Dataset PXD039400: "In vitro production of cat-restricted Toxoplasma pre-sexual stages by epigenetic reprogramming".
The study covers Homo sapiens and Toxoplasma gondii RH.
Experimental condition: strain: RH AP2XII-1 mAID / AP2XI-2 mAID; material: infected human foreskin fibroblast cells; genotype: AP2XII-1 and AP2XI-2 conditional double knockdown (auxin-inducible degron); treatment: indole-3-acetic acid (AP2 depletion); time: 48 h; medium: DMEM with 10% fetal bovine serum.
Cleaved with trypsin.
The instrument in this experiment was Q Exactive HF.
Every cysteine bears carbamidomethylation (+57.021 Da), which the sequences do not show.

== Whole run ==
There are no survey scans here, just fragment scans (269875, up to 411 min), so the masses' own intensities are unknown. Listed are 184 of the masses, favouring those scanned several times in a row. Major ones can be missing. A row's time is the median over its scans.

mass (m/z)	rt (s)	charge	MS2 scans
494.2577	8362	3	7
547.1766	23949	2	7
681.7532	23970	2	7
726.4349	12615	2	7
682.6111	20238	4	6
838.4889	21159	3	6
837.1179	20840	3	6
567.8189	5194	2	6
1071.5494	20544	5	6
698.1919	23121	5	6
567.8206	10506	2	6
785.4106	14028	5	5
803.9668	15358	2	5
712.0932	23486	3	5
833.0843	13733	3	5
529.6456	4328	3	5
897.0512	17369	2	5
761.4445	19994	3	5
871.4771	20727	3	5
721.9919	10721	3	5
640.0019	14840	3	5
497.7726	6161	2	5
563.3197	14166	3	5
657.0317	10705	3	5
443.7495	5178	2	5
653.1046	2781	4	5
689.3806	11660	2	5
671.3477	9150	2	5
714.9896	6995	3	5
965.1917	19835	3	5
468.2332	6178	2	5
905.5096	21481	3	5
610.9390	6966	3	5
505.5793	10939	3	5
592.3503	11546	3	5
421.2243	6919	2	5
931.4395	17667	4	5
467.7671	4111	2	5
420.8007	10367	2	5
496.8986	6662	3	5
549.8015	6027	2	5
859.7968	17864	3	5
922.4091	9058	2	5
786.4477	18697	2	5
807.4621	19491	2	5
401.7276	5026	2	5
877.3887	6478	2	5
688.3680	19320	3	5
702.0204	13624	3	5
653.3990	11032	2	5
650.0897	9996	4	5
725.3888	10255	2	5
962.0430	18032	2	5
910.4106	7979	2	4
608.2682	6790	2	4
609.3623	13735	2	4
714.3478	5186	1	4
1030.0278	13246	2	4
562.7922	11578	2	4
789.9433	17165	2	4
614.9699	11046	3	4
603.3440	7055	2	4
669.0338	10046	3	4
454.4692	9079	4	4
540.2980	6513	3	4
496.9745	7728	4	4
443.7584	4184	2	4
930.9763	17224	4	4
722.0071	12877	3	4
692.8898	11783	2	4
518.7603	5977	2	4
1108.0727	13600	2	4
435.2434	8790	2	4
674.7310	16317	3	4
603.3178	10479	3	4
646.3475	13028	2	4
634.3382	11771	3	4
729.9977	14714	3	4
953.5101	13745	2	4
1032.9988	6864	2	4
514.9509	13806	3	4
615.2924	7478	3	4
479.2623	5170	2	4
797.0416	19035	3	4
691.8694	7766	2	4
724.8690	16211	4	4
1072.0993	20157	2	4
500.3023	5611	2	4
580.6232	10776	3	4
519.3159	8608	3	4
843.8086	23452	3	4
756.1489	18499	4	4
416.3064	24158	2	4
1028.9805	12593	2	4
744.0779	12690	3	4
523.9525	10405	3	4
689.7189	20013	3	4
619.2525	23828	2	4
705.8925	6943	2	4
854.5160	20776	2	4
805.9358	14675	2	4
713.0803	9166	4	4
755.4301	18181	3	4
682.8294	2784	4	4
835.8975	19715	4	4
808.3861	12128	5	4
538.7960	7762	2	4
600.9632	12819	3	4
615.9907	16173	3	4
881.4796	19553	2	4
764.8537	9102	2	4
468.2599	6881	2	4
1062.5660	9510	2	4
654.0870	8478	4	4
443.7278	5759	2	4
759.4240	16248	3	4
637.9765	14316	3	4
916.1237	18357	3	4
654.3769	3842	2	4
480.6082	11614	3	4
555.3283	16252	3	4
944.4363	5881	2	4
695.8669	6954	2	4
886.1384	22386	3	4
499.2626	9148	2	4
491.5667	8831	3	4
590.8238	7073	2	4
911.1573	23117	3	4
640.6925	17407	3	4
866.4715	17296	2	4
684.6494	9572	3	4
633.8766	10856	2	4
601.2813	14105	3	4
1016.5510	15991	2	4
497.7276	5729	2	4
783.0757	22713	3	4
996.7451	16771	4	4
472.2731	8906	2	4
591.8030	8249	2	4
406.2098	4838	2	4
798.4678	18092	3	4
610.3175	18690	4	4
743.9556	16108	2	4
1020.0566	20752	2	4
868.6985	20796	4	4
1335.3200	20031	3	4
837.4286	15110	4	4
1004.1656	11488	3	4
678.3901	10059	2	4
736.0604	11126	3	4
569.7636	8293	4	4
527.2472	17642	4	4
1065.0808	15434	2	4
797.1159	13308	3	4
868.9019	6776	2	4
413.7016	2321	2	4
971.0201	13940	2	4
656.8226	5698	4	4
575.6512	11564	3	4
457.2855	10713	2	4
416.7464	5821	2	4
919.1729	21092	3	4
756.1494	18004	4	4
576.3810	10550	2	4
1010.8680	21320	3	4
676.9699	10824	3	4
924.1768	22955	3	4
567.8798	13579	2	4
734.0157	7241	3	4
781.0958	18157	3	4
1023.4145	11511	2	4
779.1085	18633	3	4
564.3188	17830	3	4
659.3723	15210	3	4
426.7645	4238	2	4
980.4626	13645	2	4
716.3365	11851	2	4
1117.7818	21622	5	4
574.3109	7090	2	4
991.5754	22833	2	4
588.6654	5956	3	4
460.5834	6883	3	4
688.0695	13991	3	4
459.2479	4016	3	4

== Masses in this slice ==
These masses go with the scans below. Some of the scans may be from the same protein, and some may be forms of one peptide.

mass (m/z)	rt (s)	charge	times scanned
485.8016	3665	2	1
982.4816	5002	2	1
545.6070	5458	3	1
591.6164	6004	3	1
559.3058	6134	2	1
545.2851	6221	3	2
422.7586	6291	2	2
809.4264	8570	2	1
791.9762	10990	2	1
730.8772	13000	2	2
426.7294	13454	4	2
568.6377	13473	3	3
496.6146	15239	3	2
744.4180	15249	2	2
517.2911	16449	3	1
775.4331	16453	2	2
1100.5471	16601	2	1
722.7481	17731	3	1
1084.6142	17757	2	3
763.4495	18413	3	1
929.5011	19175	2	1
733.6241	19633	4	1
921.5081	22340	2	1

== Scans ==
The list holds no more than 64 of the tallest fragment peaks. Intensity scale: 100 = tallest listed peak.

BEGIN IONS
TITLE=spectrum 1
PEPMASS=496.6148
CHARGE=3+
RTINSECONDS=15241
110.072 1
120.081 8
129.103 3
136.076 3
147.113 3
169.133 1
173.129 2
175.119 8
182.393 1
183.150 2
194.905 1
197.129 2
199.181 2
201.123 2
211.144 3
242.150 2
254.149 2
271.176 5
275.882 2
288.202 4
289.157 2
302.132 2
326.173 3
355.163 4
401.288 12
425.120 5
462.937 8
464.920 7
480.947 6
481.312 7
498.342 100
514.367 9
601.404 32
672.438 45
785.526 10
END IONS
Best hit: QLTEACLASLLLR (prob. 99%)
Source protein: XPG N-terminal domain-containing protein (TGRH88_043010, A0A7J6JYW0, Toxoplasma gondii)
Interpreted peaks:
mz,ion
175.119,y1
288.202,y2
401.288,y3
514.367,y4
601.404,y5
672.438,y6
785.526,y7
242.150,b2
271.176,y2-NH3
326.173,b3-NH3
173.129,int(SL-CO)
201.123,int(SL)
302.132,int(TEA)

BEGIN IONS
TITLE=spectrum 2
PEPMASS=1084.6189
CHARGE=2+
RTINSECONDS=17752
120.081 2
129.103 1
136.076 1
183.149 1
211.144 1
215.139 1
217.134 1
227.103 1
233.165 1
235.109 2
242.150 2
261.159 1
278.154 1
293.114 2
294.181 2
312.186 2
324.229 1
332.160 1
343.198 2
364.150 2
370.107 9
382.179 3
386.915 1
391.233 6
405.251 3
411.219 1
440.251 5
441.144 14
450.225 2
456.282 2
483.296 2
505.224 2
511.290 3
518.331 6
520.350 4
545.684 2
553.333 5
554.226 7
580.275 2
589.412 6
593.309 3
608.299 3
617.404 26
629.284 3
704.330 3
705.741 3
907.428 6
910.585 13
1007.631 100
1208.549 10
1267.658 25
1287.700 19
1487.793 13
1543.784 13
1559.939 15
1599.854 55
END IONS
Best hit: SGVYEAPITQLPPPLLVPFK with an M+2 precursor (prob. 30%)
Source protein: SAG-related sequence SRS44 (BN1205_081610, B9QEX1, Toxoplasma gondii), if the peptide is right
Interpreted peaks:
mz,ion
294.181,y2
391.233,y3
910.585,y8
1007.631,y9
1559.939,y14
704.330,b7
129.103,y1-H2O
324.229,int(PLL)
343.198,int(ITQ)
364.150,int(YEA)
405.251,int(LPPP)
440.251,int(PITQ)
456.282,int(ITQL)
518.331,int(PPPLL)
520.350,int(PPLLV)
553.333,int(PITQL)
617.404,int(PPPLLV)
120.081,immonium F
136.076,immonium Y

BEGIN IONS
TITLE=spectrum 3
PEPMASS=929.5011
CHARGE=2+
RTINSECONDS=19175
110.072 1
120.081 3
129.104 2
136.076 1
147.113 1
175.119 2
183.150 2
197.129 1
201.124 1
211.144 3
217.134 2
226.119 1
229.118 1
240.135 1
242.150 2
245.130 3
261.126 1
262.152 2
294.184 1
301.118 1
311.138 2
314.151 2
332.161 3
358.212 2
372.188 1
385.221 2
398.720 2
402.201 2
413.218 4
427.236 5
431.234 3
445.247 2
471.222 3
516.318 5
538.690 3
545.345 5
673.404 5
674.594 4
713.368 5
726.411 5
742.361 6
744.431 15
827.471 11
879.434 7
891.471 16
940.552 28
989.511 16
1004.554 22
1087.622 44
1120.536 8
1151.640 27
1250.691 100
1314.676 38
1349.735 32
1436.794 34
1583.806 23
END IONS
Best hit: LPFSVYFLM[+15.9949]AQGILSR (prob. 99%)
Source protein: XPG N-terminal domain-containing protein (TGRH88_043010, A0A7J6JYW0, Toxoplasma gondii)
Interpreted peaks:
mz,ion
175.119,y1
262.152,y2
545.345,y5
673.404,y6
744.431,y7
891.471,y8
1004.554,y9
1151.640,y10
1314.676,y11
211.144,b2
358.212,b3
445.247,b4
827.471,y8-CH4SO
1087.622,y10-CH4SO
1250.691,y11-CH4SO
1436.794,y13-CH4SO
427.236,b4-H2O
183.150,a2
314.151,int(PFS-H2O)
332.161,int(PFS)
120.081,immonium F
136.076,immonium Y

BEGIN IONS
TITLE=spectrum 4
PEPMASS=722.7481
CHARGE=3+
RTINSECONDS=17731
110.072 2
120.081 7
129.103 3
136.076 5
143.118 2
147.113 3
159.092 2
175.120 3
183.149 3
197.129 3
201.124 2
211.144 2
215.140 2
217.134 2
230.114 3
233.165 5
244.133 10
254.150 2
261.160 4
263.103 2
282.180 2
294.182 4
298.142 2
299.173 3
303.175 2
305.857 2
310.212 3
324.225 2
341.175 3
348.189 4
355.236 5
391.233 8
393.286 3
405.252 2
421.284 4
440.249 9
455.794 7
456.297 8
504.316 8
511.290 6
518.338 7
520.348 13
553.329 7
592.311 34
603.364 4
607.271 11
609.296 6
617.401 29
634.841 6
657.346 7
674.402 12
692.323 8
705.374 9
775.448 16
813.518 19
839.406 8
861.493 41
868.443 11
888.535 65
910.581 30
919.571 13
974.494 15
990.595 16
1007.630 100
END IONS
Best hit: SGVYEAPITQLPPPLLVPFK (prob. 90%)
Source protein: SAG-related sequence SRS44 (BN1205_081610, B9QEX1, Toxoplasma gondii)
Interpreted peaks:
mz,ion
147.113,y1
294.182,y2
391.233,y3
813.518,y7
910.581,y8
455.794,y8++
1007.630,y9
504.316,y9++
244.133,b3
607.271,b6
129.103,y1-H2O
990.595,y9-NH3
282.180,int(API)
298.142,int(EAP)
310.212,int(LVP)
405.252,int(LPPP)
421.284,int(PPLL)
440.249,int(PITQ)
518.338,int(PPPLL)
520.348,int(PPLLV)
617.401,int(PPPLLV)
120.081,immonium F
136.076,immonium Y
456.297,y8++ iso1

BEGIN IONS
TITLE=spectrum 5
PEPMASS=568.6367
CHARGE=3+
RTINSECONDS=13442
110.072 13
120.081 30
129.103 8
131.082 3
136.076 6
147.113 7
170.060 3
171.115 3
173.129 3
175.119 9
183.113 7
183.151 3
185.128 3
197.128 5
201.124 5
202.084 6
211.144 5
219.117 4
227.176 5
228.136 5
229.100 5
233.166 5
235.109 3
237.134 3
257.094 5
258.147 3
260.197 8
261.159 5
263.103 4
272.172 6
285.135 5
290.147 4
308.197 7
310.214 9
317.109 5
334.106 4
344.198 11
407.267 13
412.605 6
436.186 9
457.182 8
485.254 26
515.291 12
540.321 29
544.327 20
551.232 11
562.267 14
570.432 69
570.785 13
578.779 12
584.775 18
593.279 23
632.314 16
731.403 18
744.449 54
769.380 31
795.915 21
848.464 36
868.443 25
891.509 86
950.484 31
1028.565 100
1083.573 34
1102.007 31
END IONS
Best hit: INSDFVHFSLHFLK (prob. 99%)
Source protein: XPG N-terminal domain-containing protein (TGRH88_043010, A0A7J6JYW0, Toxoplasma gondii)
Interpreted peaks:
mz,ion
147.113,y1
260.197,y2
407.267,y3
544.327,y4
744.449,y6
891.509,y7
1028.565,y8
795.915,y13++
228.136,b2
129.103,y1-H2O
317.109,int(NSD)
485.254,int(HFSL)
110.072,immonium H
120.081,immonium F

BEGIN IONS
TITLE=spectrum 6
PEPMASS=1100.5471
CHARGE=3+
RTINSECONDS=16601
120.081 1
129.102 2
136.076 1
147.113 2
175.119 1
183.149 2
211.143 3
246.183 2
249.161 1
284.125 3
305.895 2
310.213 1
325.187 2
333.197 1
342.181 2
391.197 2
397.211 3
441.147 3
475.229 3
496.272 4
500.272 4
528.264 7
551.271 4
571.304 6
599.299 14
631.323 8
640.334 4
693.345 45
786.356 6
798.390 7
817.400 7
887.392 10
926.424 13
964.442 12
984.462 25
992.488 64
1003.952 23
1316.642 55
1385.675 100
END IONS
Best hit: GDITNSCGVLVTVPPFWAPPVQETVCNDVK (prob. 60%)
Source protein: SAG-related sequence SRS44 (BN1205_081610, B9QEX1, Toxoplasma gondii), if the peptide is right
Interpreted peaks:
mz,ion
147.113,y1
246.183,y2
964.442,y8
1385.675,y12
693.345,y12++
992.488,y17++
129.102,y1-H2O
325.187,int(PVQ)
342.181,int(PPF)
528.264,int(PPFW)
599.299,int(PPFWA)
120.081,immonium F

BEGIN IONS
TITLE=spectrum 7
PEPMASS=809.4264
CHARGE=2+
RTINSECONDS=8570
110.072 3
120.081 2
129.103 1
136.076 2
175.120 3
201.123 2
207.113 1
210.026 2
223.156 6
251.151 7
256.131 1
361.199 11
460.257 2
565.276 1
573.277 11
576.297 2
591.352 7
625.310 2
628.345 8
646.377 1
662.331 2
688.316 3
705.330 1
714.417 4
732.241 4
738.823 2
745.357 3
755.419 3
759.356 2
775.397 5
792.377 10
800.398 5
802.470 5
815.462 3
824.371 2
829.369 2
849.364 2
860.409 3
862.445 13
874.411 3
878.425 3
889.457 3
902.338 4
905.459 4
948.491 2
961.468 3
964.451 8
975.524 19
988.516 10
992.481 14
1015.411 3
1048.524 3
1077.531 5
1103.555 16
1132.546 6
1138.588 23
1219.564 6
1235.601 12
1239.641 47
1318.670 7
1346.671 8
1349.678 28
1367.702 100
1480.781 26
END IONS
Best hit: HLQTYLSENMLLR (prob. 99%)
Source protein: XPG N-terminal domain-containing protein (TGRH88_043010, A0A7J6JYW0, Toxoplasma gondii)
Interpreted peaks:
mz,ion
175.120,y1
646.377,y5
862.445,y7
975.524,y8
1138.588,y9
1239.641,y10
1367.702,y11
1480.781,y12
251.151,b2
1349.678,y11-H2O
361.199,b3-H2O
625.310,b5-H2O
223.156,a2
201.123,int(LS)
110.072,immonium H
136.076,immonium Y

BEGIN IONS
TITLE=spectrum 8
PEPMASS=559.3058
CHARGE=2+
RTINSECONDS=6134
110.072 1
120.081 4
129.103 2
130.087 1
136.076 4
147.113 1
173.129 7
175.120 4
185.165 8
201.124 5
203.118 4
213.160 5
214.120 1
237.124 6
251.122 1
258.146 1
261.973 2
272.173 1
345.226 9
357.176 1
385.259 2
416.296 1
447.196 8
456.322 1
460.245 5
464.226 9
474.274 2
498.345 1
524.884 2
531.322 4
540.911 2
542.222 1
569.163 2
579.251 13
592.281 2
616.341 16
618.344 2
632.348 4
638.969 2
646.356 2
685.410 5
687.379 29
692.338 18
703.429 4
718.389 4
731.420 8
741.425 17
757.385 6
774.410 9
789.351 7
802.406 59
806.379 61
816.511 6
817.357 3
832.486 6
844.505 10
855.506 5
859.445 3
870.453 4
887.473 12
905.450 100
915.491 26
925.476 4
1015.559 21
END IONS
Best hit: VIVNIDW[+31.9898]AR (prob. 90%)
Source protein: XPG N-terminal domain-containing protein (TGRH88_043010, A0A7J6JYW0, Toxoplasma gondii)
Interpreted peaks:
mz,ion
175.120,y1
464.226,y3
579.251,y4
692.338,y5
806.379,y6
905.450,y7
213.160,b2
447.196,y3-NH3
789.351,y6-NH3
925.476,b8-H2O
185.165,a2
214.120,int(VN)

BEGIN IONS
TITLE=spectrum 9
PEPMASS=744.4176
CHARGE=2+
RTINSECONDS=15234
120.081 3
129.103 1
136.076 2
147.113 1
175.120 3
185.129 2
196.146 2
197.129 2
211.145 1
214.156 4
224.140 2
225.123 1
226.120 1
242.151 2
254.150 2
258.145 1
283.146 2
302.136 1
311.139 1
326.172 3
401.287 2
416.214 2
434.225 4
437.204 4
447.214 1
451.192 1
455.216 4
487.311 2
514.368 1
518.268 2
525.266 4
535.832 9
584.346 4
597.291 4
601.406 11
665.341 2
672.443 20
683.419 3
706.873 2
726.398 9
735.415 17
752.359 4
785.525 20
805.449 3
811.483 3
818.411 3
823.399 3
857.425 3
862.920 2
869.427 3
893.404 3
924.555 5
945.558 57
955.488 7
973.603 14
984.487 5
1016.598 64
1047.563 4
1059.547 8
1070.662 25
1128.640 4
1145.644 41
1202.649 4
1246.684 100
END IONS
Same neutral mass as scan 1, in a different charge state and at about the same time. Recurring here: scan 1's b2, y1, y3, y4, y5, y6 and y7.
Best hit: QLTEACLASLLLR (prob. 99%)
Source protein: XPG N-terminal domain-containing protein (TGRH88_043010, A0A7J6JYW0, Toxoplasma gondii)
Interpreted peaks:
mz,ion
175.120,y1
401.287,y3
514.368,y4
601.406,y5
672.443,y6
785.525,y7
945.558,y8
1016.598,y9
1145.644,y10
1246.684,y11
242.151,b2
224.140,b2-H2O
225.123,b2-NH3
326.172,b3-NH3
455.216,b4-NH3
525.266,b5-H2O
869.427,b8-H2O
214.156,a2
735.415,parent-H2O++
185.129,int(LA)
302.136,int(TEA)

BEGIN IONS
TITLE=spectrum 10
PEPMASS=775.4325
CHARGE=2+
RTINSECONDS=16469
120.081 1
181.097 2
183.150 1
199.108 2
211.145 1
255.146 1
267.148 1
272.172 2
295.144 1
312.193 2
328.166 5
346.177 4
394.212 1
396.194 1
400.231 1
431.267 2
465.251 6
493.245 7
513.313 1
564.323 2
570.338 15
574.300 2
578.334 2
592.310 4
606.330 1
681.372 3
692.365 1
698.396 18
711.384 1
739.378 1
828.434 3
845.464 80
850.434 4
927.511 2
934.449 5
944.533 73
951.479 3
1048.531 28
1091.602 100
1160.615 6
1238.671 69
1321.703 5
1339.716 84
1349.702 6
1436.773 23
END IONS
Best hit: IPTFFVFQGLQPR (prob. 99%)
Source protein: XPG N-terminal domain-containing protein (TGRH88_043010, A0A7J6JYW0, Toxoplasma gondii)
Interpreted peaks:
mz,ion
272.172,y2
400.231,y3
513.313,y4
570.338,y5
698.396,y6
845.464,y7
944.533,y8
1091.602,y9
1238.671,y10
1339.716,y11
1436.773,y12
211.145,b2
312.193,b3
606.330,b5
255.146,y2-NH3
681.372,y6-NH3
828.434,y7-NH3
927.511,y8-NH3
1321.703,y11-H2O
183.150,a2
578.334,a5
181.097,int(PT-H2O)
199.108,int(PT)
267.148,int(FF-CO)
295.144,int(FF)
328.166,int(PTF-H2O)
346.177,int(PTF)
394.212,int(FFV)
396.194,int(TFF)
493.245,int(PTFF)
592.310,int(PTFFV)
739.378,int(PTFFVF)
120.081,immonium F

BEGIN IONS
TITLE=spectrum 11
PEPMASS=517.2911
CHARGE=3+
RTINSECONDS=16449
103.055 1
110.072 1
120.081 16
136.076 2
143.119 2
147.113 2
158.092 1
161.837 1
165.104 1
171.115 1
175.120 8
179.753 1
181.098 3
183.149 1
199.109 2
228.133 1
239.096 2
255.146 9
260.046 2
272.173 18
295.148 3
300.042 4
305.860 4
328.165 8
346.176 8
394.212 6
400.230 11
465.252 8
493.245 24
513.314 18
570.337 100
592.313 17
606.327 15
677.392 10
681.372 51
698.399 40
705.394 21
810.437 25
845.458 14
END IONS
The same neutral mass as scan 10, in a different charge state and at about the same time. The peaks in common include that scan's b5, y2, y3, y4, y5, y6 and y7.
Best hit: IPTFFVFQGLQPR (prob. 99%)
Source protein: XPG N-terminal domain-containing protein (TGRH88_043010, A0A7J6JYW0, Toxoplasma gondii)
Interpreted peaks:
mz,ion
175.120,y1
272.173,y2
400.230,y3
513.314,y4
570.337,y5
698.399,y6
845.458,y7
606.327,b5
705.394,b6
158.092,y1-NH3
255.146,y2-NH3
681.372,y6-NH3
183.149,a2
143.119,int(GL-CO)
171.115,int(GL)
181.098,int(PT-H2O)
199.109,int(PT)
328.165,int(PTF-H2O)
346.176,int(PTF)
394.212,int(FFV)
493.245,int(PTFF)
592.313,int(PTFFV)
120.081,immonium F

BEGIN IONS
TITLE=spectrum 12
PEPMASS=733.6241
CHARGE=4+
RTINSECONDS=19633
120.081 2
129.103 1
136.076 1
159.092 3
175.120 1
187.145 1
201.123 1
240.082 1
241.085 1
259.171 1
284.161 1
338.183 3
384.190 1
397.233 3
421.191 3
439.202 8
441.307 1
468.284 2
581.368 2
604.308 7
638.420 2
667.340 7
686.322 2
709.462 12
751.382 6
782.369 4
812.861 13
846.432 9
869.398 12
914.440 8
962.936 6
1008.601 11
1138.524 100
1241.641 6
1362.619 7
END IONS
Best hit: KLPSVLALGEWLDFSHPCVDSIEYR (prob. 90%)
Source protein: XPG N-terminal domain-containing protein (TGRH88_043010, A0A7J6JYW0, Toxoplasma gondii)
Interpreted peaks:
mz,ion
175.120,y1
338.183,y2
667.340,y5
782.369,y6
1138.524,y9
1362.619,y11
812.861,y13++
869.398,y14++
638.420,b6
709.462,b7
1008.601,b10
201.123,int(SI)
284.161,int(PSV)
468.284,int(PSVLA)
581.368,int(PSVLAL)
120.081,immonium F
136.076,immonium Y
159.092,immonium W

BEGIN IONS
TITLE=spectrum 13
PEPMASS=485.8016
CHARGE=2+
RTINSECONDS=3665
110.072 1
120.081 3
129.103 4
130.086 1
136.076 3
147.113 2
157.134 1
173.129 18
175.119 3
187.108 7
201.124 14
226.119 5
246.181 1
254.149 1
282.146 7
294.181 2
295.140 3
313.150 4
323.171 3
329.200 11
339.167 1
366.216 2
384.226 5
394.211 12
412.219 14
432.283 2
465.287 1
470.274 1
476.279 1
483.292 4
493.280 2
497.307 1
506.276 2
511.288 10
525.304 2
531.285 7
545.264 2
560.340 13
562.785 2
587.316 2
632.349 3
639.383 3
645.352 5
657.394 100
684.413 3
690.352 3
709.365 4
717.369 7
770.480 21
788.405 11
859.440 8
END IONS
Best hit: TVIPGASVVK (prob. 99%)
Source protein: SAG-related sequence SRS44 (BN1205_081610, B9QEX1, Toxoplasma gondii)
Interpreted peaks:
mz,ion
147.113,y1
246.181,y2
432.283,y4
560.340,y6
657.394,y7
329.200,y7++
770.480,y8
201.124,b2
129.103,y1-H2O
130.086,y1-NH3
639.383,y7-H2O
173.129,a2
187.108,int(SV)
226.119,int(PGA)
313.150,int(PGAS)
412.219,int(PGASV)
511.288,int(PGASVV)
Apparently also in the isolation window: LAAWVEQR/2 at m/z 486.77, with y1 175.119, y4 531.285, y5 717.369, y6 788.405, y7 859.440

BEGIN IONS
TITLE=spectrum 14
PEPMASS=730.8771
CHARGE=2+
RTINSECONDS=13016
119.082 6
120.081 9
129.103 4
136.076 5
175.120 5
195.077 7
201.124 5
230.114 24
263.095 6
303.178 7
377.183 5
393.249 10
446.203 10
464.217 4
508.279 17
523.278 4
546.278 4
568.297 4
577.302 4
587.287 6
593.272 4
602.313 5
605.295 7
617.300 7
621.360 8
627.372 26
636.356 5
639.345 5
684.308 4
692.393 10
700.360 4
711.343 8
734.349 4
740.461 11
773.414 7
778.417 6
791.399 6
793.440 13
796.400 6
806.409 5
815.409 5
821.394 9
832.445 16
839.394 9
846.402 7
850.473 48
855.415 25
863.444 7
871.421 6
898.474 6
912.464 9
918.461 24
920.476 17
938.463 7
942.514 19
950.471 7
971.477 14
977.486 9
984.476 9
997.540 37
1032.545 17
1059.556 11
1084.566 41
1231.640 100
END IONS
Best hit: TQFSFGTAIDFVK (prob. 99%)
Source protein: XPG N-terminal domain-containing protein (TGRH88_043010, A0A7J6JYW0, Toxoplasma gondii)
Interpreted peaks:
mz,ion
393.249,y3
508.279,y4
621.360,y5
692.393,y6
793.440,y7
850.473,y8
997.540,y9
1084.566,y10
1231.640,y11
230.114,b2
377.183,b3
464.217,b4
129.103,y1-H2O
832.445,y8-H2O
446.203,b4-H2O
593.272,b5-H2O
120.081,immonium F

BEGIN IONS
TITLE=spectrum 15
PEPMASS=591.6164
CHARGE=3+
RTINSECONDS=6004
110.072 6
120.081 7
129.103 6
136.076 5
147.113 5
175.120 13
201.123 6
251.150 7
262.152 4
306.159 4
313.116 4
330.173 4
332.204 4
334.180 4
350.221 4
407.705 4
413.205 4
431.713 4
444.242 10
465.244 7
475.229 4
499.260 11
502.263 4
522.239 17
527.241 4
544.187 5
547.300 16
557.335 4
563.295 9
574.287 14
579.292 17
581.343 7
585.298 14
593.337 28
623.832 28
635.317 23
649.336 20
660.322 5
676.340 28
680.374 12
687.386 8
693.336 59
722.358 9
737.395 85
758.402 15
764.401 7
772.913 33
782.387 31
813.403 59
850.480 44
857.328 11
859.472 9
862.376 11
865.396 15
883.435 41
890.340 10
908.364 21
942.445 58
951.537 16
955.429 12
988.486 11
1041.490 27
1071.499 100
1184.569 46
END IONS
Best hit: MQTDILEEHEQLMR (prob. 99%)
Source protein: Uncharacterized protein (TGRH88_076150, A0A7J6K4B4, Toxoplasma gondii)
Interpreted peaks:
mz,ion
175.120,y1
306.159,y2
547.300,y4
676.340,y5
813.403,y6
942.445,y7
1071.499,y8
1184.569,y9
649.336,y10++
527.241,y8-H2O++
110.072,immonium H

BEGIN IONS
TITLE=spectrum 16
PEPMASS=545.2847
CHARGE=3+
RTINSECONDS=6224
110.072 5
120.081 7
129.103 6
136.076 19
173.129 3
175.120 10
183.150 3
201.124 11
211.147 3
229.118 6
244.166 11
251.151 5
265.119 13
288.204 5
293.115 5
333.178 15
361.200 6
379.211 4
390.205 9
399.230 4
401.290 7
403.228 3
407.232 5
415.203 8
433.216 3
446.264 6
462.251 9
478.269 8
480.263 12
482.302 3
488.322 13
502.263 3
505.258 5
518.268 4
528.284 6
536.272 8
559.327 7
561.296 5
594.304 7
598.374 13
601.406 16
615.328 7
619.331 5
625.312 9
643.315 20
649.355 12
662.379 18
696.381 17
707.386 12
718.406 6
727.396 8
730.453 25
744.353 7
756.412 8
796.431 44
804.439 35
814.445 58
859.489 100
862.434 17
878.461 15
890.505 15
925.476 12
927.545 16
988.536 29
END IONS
Against scan 7, the neutral mass is about 15.99 Da heavier. Shared peaks include scan 7's b2 and y1. Moved by the same mass: that scan's y5 to 662.379.
Best hit: HLQTYLSENM[+15.9949]LLR (prob. 99%)
Source protein: XPG N-terminal domain-containing protein (TGRH88_043010, A0A7J6JYW0, Toxoplasma gondii)
Interpreted peaks:
mz,ion
175.120,y1
288.204,y2
401.290,y3
662.379,y5
878.461,y7
251.151,b2
379.211,b3
480.263,b4
643.315,b5
756.412,b6
598.374,y5-CH4SO
814.445,y7-CH4SO
619.331,y10-H2O++
361.200,b3-H2O
462.251,b4-H2O
625.312,b5-H2O
615.328,a5
110.072,immonium H
136.076,immonium Y
Apparently also in the isolation window: VEEELSLLR/2 at m/z 544.31, with b2 229.118, y4 488.322, y5 601.406, y6 730.453, y7 859.489, y8 988.536

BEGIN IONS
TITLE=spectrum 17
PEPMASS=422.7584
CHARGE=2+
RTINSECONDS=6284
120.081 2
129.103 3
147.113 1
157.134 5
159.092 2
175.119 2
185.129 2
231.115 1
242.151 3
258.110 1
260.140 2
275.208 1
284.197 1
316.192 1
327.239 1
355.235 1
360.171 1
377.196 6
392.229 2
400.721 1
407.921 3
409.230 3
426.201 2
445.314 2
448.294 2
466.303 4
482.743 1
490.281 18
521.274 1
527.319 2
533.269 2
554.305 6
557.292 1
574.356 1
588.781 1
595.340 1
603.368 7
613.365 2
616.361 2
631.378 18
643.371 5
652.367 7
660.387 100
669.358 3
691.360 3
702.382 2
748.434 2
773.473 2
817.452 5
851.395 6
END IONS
Best hit: ALGLIAMR (prob. 99%)
Source protein: XPG N-terminal domain-containing protein (TGRH88_043010, A0A7J6JYW0, Toxoplasma gondii)
Interpreted peaks:
mz,ion
175.119,y1
377.196,y3
490.281,y4
603.368,y5
660.387,y6
773.473,y7
185.129,b2
242.151,b3
355.235,b4
360.171,y3-NH3
157.134,a2
327.239,a4
284.197,int(LGL)

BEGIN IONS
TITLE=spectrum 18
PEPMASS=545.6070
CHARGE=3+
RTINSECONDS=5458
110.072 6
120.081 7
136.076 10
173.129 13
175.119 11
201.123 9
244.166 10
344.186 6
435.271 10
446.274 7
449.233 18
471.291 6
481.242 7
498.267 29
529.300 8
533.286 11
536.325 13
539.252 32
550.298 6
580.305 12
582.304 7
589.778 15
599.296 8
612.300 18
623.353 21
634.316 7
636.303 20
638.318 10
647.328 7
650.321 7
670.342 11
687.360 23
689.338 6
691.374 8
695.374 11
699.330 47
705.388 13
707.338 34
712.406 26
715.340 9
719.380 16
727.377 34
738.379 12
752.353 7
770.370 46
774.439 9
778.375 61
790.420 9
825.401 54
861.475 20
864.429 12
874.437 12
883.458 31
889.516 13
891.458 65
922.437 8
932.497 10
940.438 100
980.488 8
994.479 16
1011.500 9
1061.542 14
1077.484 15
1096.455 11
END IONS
Best hit: ETLLTHDSDSTFLR (prob. 99%)
Source protein: Uncharacterized protein (TGRH88_076150, A0A7J6K4B4, Toxoplasma gondii)
Interpreted peaks:
mz,ion
175.119,y1
435.271,y3
536.325,y4
623.353,y5
738.379,y6
940.438,y8
539.252,y9++
589.778,y10++
344.186,b3
695.374,b6
922.437,y8-H2O
110.072,immonium H
120.081,immonium F
Apparently also in the isolation window: SILAATSWDK/2 at m/z 546.29, with b2 201.123, y5 636.303, y6 707.338, y7 778.375, y8 891.458

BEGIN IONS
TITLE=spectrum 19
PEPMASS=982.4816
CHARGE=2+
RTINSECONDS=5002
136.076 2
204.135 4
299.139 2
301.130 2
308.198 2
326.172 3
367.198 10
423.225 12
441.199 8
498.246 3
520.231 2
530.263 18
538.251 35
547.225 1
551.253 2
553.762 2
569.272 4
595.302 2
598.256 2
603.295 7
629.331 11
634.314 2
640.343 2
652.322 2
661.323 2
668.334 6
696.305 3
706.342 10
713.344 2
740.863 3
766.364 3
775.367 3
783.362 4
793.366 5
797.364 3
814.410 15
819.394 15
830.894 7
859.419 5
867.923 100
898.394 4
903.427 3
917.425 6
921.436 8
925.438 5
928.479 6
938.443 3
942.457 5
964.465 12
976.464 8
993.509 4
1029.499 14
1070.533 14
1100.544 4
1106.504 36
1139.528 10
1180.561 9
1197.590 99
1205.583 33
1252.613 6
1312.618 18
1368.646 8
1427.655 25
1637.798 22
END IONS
Best hit: LDPPIDDPASQGQVYYGK with an M+1 precursor (prob. 99%)
Source protein: SAG-related sequence SRS44 (BN1205_081610, B9QEX1, Toxoplasma gondii)
Interpreted peaks:
mz,ion
204.135,y2
367.198,y3
530.263,y4
629.331,y5
814.410,y7
1029.499,y9
1100.544,y10
1197.590,y11
1312.618,y12
1427.655,y13
1637.798,y15
819.394,y15++
867.923,y16++
925.438,y17++
326.172,b3
423.225,b4
766.364,b7
1180.561,y11-NH3
859.419,y16-NH3++
308.198,int(PPI)
441.199,int(PIDD)
538.251,int(PPIDD)
569.272,int(PASQGQ)
136.076,immonium Y

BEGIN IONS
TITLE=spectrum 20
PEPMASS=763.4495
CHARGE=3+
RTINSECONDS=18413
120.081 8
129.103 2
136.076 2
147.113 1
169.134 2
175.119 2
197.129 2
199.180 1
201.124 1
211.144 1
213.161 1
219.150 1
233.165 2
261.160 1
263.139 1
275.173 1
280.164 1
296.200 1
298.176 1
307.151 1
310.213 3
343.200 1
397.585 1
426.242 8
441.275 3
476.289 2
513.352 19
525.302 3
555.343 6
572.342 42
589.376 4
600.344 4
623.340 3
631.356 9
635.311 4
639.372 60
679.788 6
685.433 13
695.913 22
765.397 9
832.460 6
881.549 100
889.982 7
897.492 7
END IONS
Best hit: LVTGAITTTGFVFVPVLPSIQK (prob. 90%)
Source protein: SAG-related sequence SRS44 (BN1205_081610, B9QEX1, Toxoplasma gondii)
Interpreted peaks:
mz,ion
147.113,y1
275.173,y2
572.342,y5
685.433,y6
881.549,y8
441.275,y8++
213.161,b2
129.103,y1-H2O
296.200,b3-H2O
169.134,int(VP-CO)
197.129,int(VP)
201.124,int(VT)
211.144,int(LP)
280.164,int(LPS-H2O)
298.176,int(LPS)
310.213,int(PVL)
343.200,int(TGAI)
120.081,immonium F

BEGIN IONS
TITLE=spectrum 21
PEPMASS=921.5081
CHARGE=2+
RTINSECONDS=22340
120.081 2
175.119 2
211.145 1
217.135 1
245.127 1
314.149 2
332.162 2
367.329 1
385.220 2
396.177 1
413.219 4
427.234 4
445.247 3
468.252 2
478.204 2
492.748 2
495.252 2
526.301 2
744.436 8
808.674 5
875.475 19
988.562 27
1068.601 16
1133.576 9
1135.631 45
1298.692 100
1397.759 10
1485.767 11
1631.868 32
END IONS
Compared with scan 3, the neutral mass is about 15.99 Da lighter. Shared peaks include that scan's b2, b4, y1 and y7. Moved by the same mass: that scan's y8 to 875.475, y9 to 988.562, y10 to 1135.631, y11 to 1298.692.
Best hit: LPFSVYFLMAQGILSR (prob. 99%)
Source protein: XPG N-terminal domain-containing protein (TGRH88_043010, A0A7J6JYW0, Toxoplasma gondii)
Interpreted peaks:
mz,ion
175.119,y1
744.436,y7
875.475,y8
988.562,y9
1135.631,y10
1298.692,y11
1397.759,y12
1631.868,y14
211.145,b2
445.247,b4
245.127,y2-NH3
427.234,b4-H2O
526.301,b5-H2O
314.149,int(PFS-H2O)
332.162,int(PFS)
120.081,immonium F

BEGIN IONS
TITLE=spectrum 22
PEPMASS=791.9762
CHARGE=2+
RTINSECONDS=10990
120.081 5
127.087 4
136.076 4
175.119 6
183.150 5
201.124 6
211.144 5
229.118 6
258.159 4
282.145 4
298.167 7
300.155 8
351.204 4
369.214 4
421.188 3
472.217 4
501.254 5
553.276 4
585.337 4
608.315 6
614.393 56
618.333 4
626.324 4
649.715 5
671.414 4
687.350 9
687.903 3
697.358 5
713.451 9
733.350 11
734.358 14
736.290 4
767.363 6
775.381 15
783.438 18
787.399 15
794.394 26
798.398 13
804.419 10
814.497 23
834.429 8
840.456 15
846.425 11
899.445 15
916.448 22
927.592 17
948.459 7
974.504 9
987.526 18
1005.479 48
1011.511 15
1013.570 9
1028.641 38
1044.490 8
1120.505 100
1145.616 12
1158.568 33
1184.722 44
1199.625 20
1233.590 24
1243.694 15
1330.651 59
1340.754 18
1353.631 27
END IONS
Best hit: EVAVGVTLTVPASIVK (prob. 99%)
Source protein: SAG-related sequence SRS44 (BN1205_081610, B9QEX1, Toxoplasma gondii)
Interpreted peaks:
mz,ion
614.393,y6
713.451,y7
814.497,y8
927.592,y9
1028.641,y10
1184.722,y12
229.118,b2
300.155,b3
282.145,b3-H2O
201.124,a2
369.214,int(TVPA)

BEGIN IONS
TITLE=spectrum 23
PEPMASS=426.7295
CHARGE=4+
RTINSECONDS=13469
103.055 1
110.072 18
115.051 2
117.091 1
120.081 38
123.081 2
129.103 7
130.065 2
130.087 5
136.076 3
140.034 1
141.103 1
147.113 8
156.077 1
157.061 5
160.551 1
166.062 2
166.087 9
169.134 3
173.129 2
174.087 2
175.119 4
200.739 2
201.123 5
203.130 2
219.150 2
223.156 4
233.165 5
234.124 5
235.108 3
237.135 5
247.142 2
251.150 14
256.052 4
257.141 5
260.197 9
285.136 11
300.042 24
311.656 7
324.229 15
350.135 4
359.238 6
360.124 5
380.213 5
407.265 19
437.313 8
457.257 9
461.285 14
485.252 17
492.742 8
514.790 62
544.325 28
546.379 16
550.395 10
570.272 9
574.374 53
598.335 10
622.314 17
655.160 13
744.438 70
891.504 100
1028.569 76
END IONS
The same neutral mass as scan 5, at another charge and at about the same time. Recurring here: scan 5's y1, y2, y3, y4, y6, y7 and y8.
Best hit: INSDFVHFSLHFLK (prob. 98%)
Source protein: XPG N-terminal domain-containing protein (TGRH88_043010, A0A7J6JYW0, Toxoplasma gondii)
Interpreted peaks:
mz,ion
147.113,y1
260.197,y2
407.265,y3
544.325,y4
744.438,y6
891.504,y7
1028.569,y8
514.790,y8++
129.103,y1-H2O
130.087,y1-NH3
173.129,int(SL-CO)
201.123,int(SL)
223.156,int(LH-CO)
235.108,int(FS)
237.135,int(VH)
251.150,int(LH)
257.141,int(HF-CO)
285.136,int(HF)
350.135,int(SDF)
485.252,int(HFSL)
110.072,immonium H
120.081,immonium F

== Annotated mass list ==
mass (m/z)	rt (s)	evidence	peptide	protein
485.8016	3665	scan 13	TVIPGASVVK	SAG-related sequence SRS44 (B9QEX1)
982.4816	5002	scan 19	LDPPIDDPASQGQVYYGK with an M+1 precursor	SAG-related sequence SRS44 (B9QEX1)
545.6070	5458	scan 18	ETLLTHDSDSTFLR	Uncharacterized protein (A0A7J6K4B4)
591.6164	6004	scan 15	MQTDILEEHEQLMR	Uncharacterized protein (A0A7J6K4B4)
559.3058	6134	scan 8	VIVNIDW[+31.9898]AR	XPG N-terminal domain-containing protein (A0A7J6JYW0)
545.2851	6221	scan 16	HLQTYLSENM[+15.9949]LLR	XPG N-terminal domain-containing protein (A0A7J6JYW0)
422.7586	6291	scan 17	ALGLIAMR	XPG N-terminal domain-containing protein (A0A7J6JYW0)
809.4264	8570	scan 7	HLQTYLSENMLLR	XPG N-terminal domain-containing protein (A0A7J6JYW0)
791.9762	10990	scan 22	EVAVGVTLTVPASIVK	SAG-related sequence SRS44 (B9QEX1)
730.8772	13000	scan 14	TQFSFGTAIDFVK	XPG N-terminal domain-containing protein (A0A7J6JYW0)
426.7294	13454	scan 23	INSDFVHFSLHFLK	XPG N-terminal domain-containing protein (A0A7J6JYW0)
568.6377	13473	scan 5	INSDFVHFSLHFLK	XPG N-terminal domain-containing protein (A0A7J6JYW0)
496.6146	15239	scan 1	QLTEACLASLLLR	XPG N-terminal domain-containing protein (A0A7J6JYW0)
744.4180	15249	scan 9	QLTEACLASLLLR	XPG N-terminal domain-containing protein (A0A7J6JYW0)
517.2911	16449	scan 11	IPTFFVFQGLQPR	XPG N-terminal domain-containing protein (A0A7J6JYW0)
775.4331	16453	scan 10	IPTFFVFQGLQPR	XPG N-terminal domain-containing protein (A0A7J6JYW0)
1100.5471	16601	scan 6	GDITNSCGVLVTVPPFWAPPVQETVCNDVK (uncertain)	SAG-related sequence SRS44 (B9QEX1), if the peptide is right
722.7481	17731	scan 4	SGVYEAPITQLPPPLLVPFK	SAG-related sequence SRS44 (B9QEX1)
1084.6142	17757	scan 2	SGVYEAPITQLPPPLLVPFK with an M+2 precursor (only a guess)	SAG-related sequence SRS44 (B9QEX1), if the peptide is right
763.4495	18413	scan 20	LVTGAITTTGFVFVPVLPSIQK	SAG-related sequence SRS44 (B9QEX1)
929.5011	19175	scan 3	LPFSVYFLM[+15.9949]AQGILSR	XPG N-terminal domain-containing protein (A0A7J6JYW0)
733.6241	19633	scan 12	KLPSVLALGEWLDFSHPCVDSIEYR	XPG N-terminal domain-containing protein (A0A7J6JYW0)
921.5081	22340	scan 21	LPFSVYFLMAQGILSR	XPG N-terminal domain-containing protein (A0A7J6JYW0)

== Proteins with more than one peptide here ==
- Scans 1, 3, 5, 7, 8, 9, 10, 11, 12, 14, 16, 17, 21 and 23: 9 peptides of XPG N-terminal domain-containing protein (TGRH88_043010, A0A7J6JYW0, Toxoplasma gondii). These scans cover residues 5-17, 74-86, 125-138, 181-189, 239-251, 323-363, 376-383 and 615-627 of its 767 residues.
- Scans 4, 13, 19, 20 and 22: 5 peptides of SAG-related sequence SRS44 (BN1205_081610, B9QEX1, Toxoplasma gondii). These scans cover residues 1842-1863, 1925-1942, 1952-1961, 1971-1986 and 2287-2306 of its 2347 residues. Scans 2 and 6 may belong here too.
- Scans 15 and 18: 2 peptides of Uncharacterized protein (TGRH88_076150, A0A7J6K4B4, Toxoplasma gondii). These scans cover residues 98-125 of its 208 residues.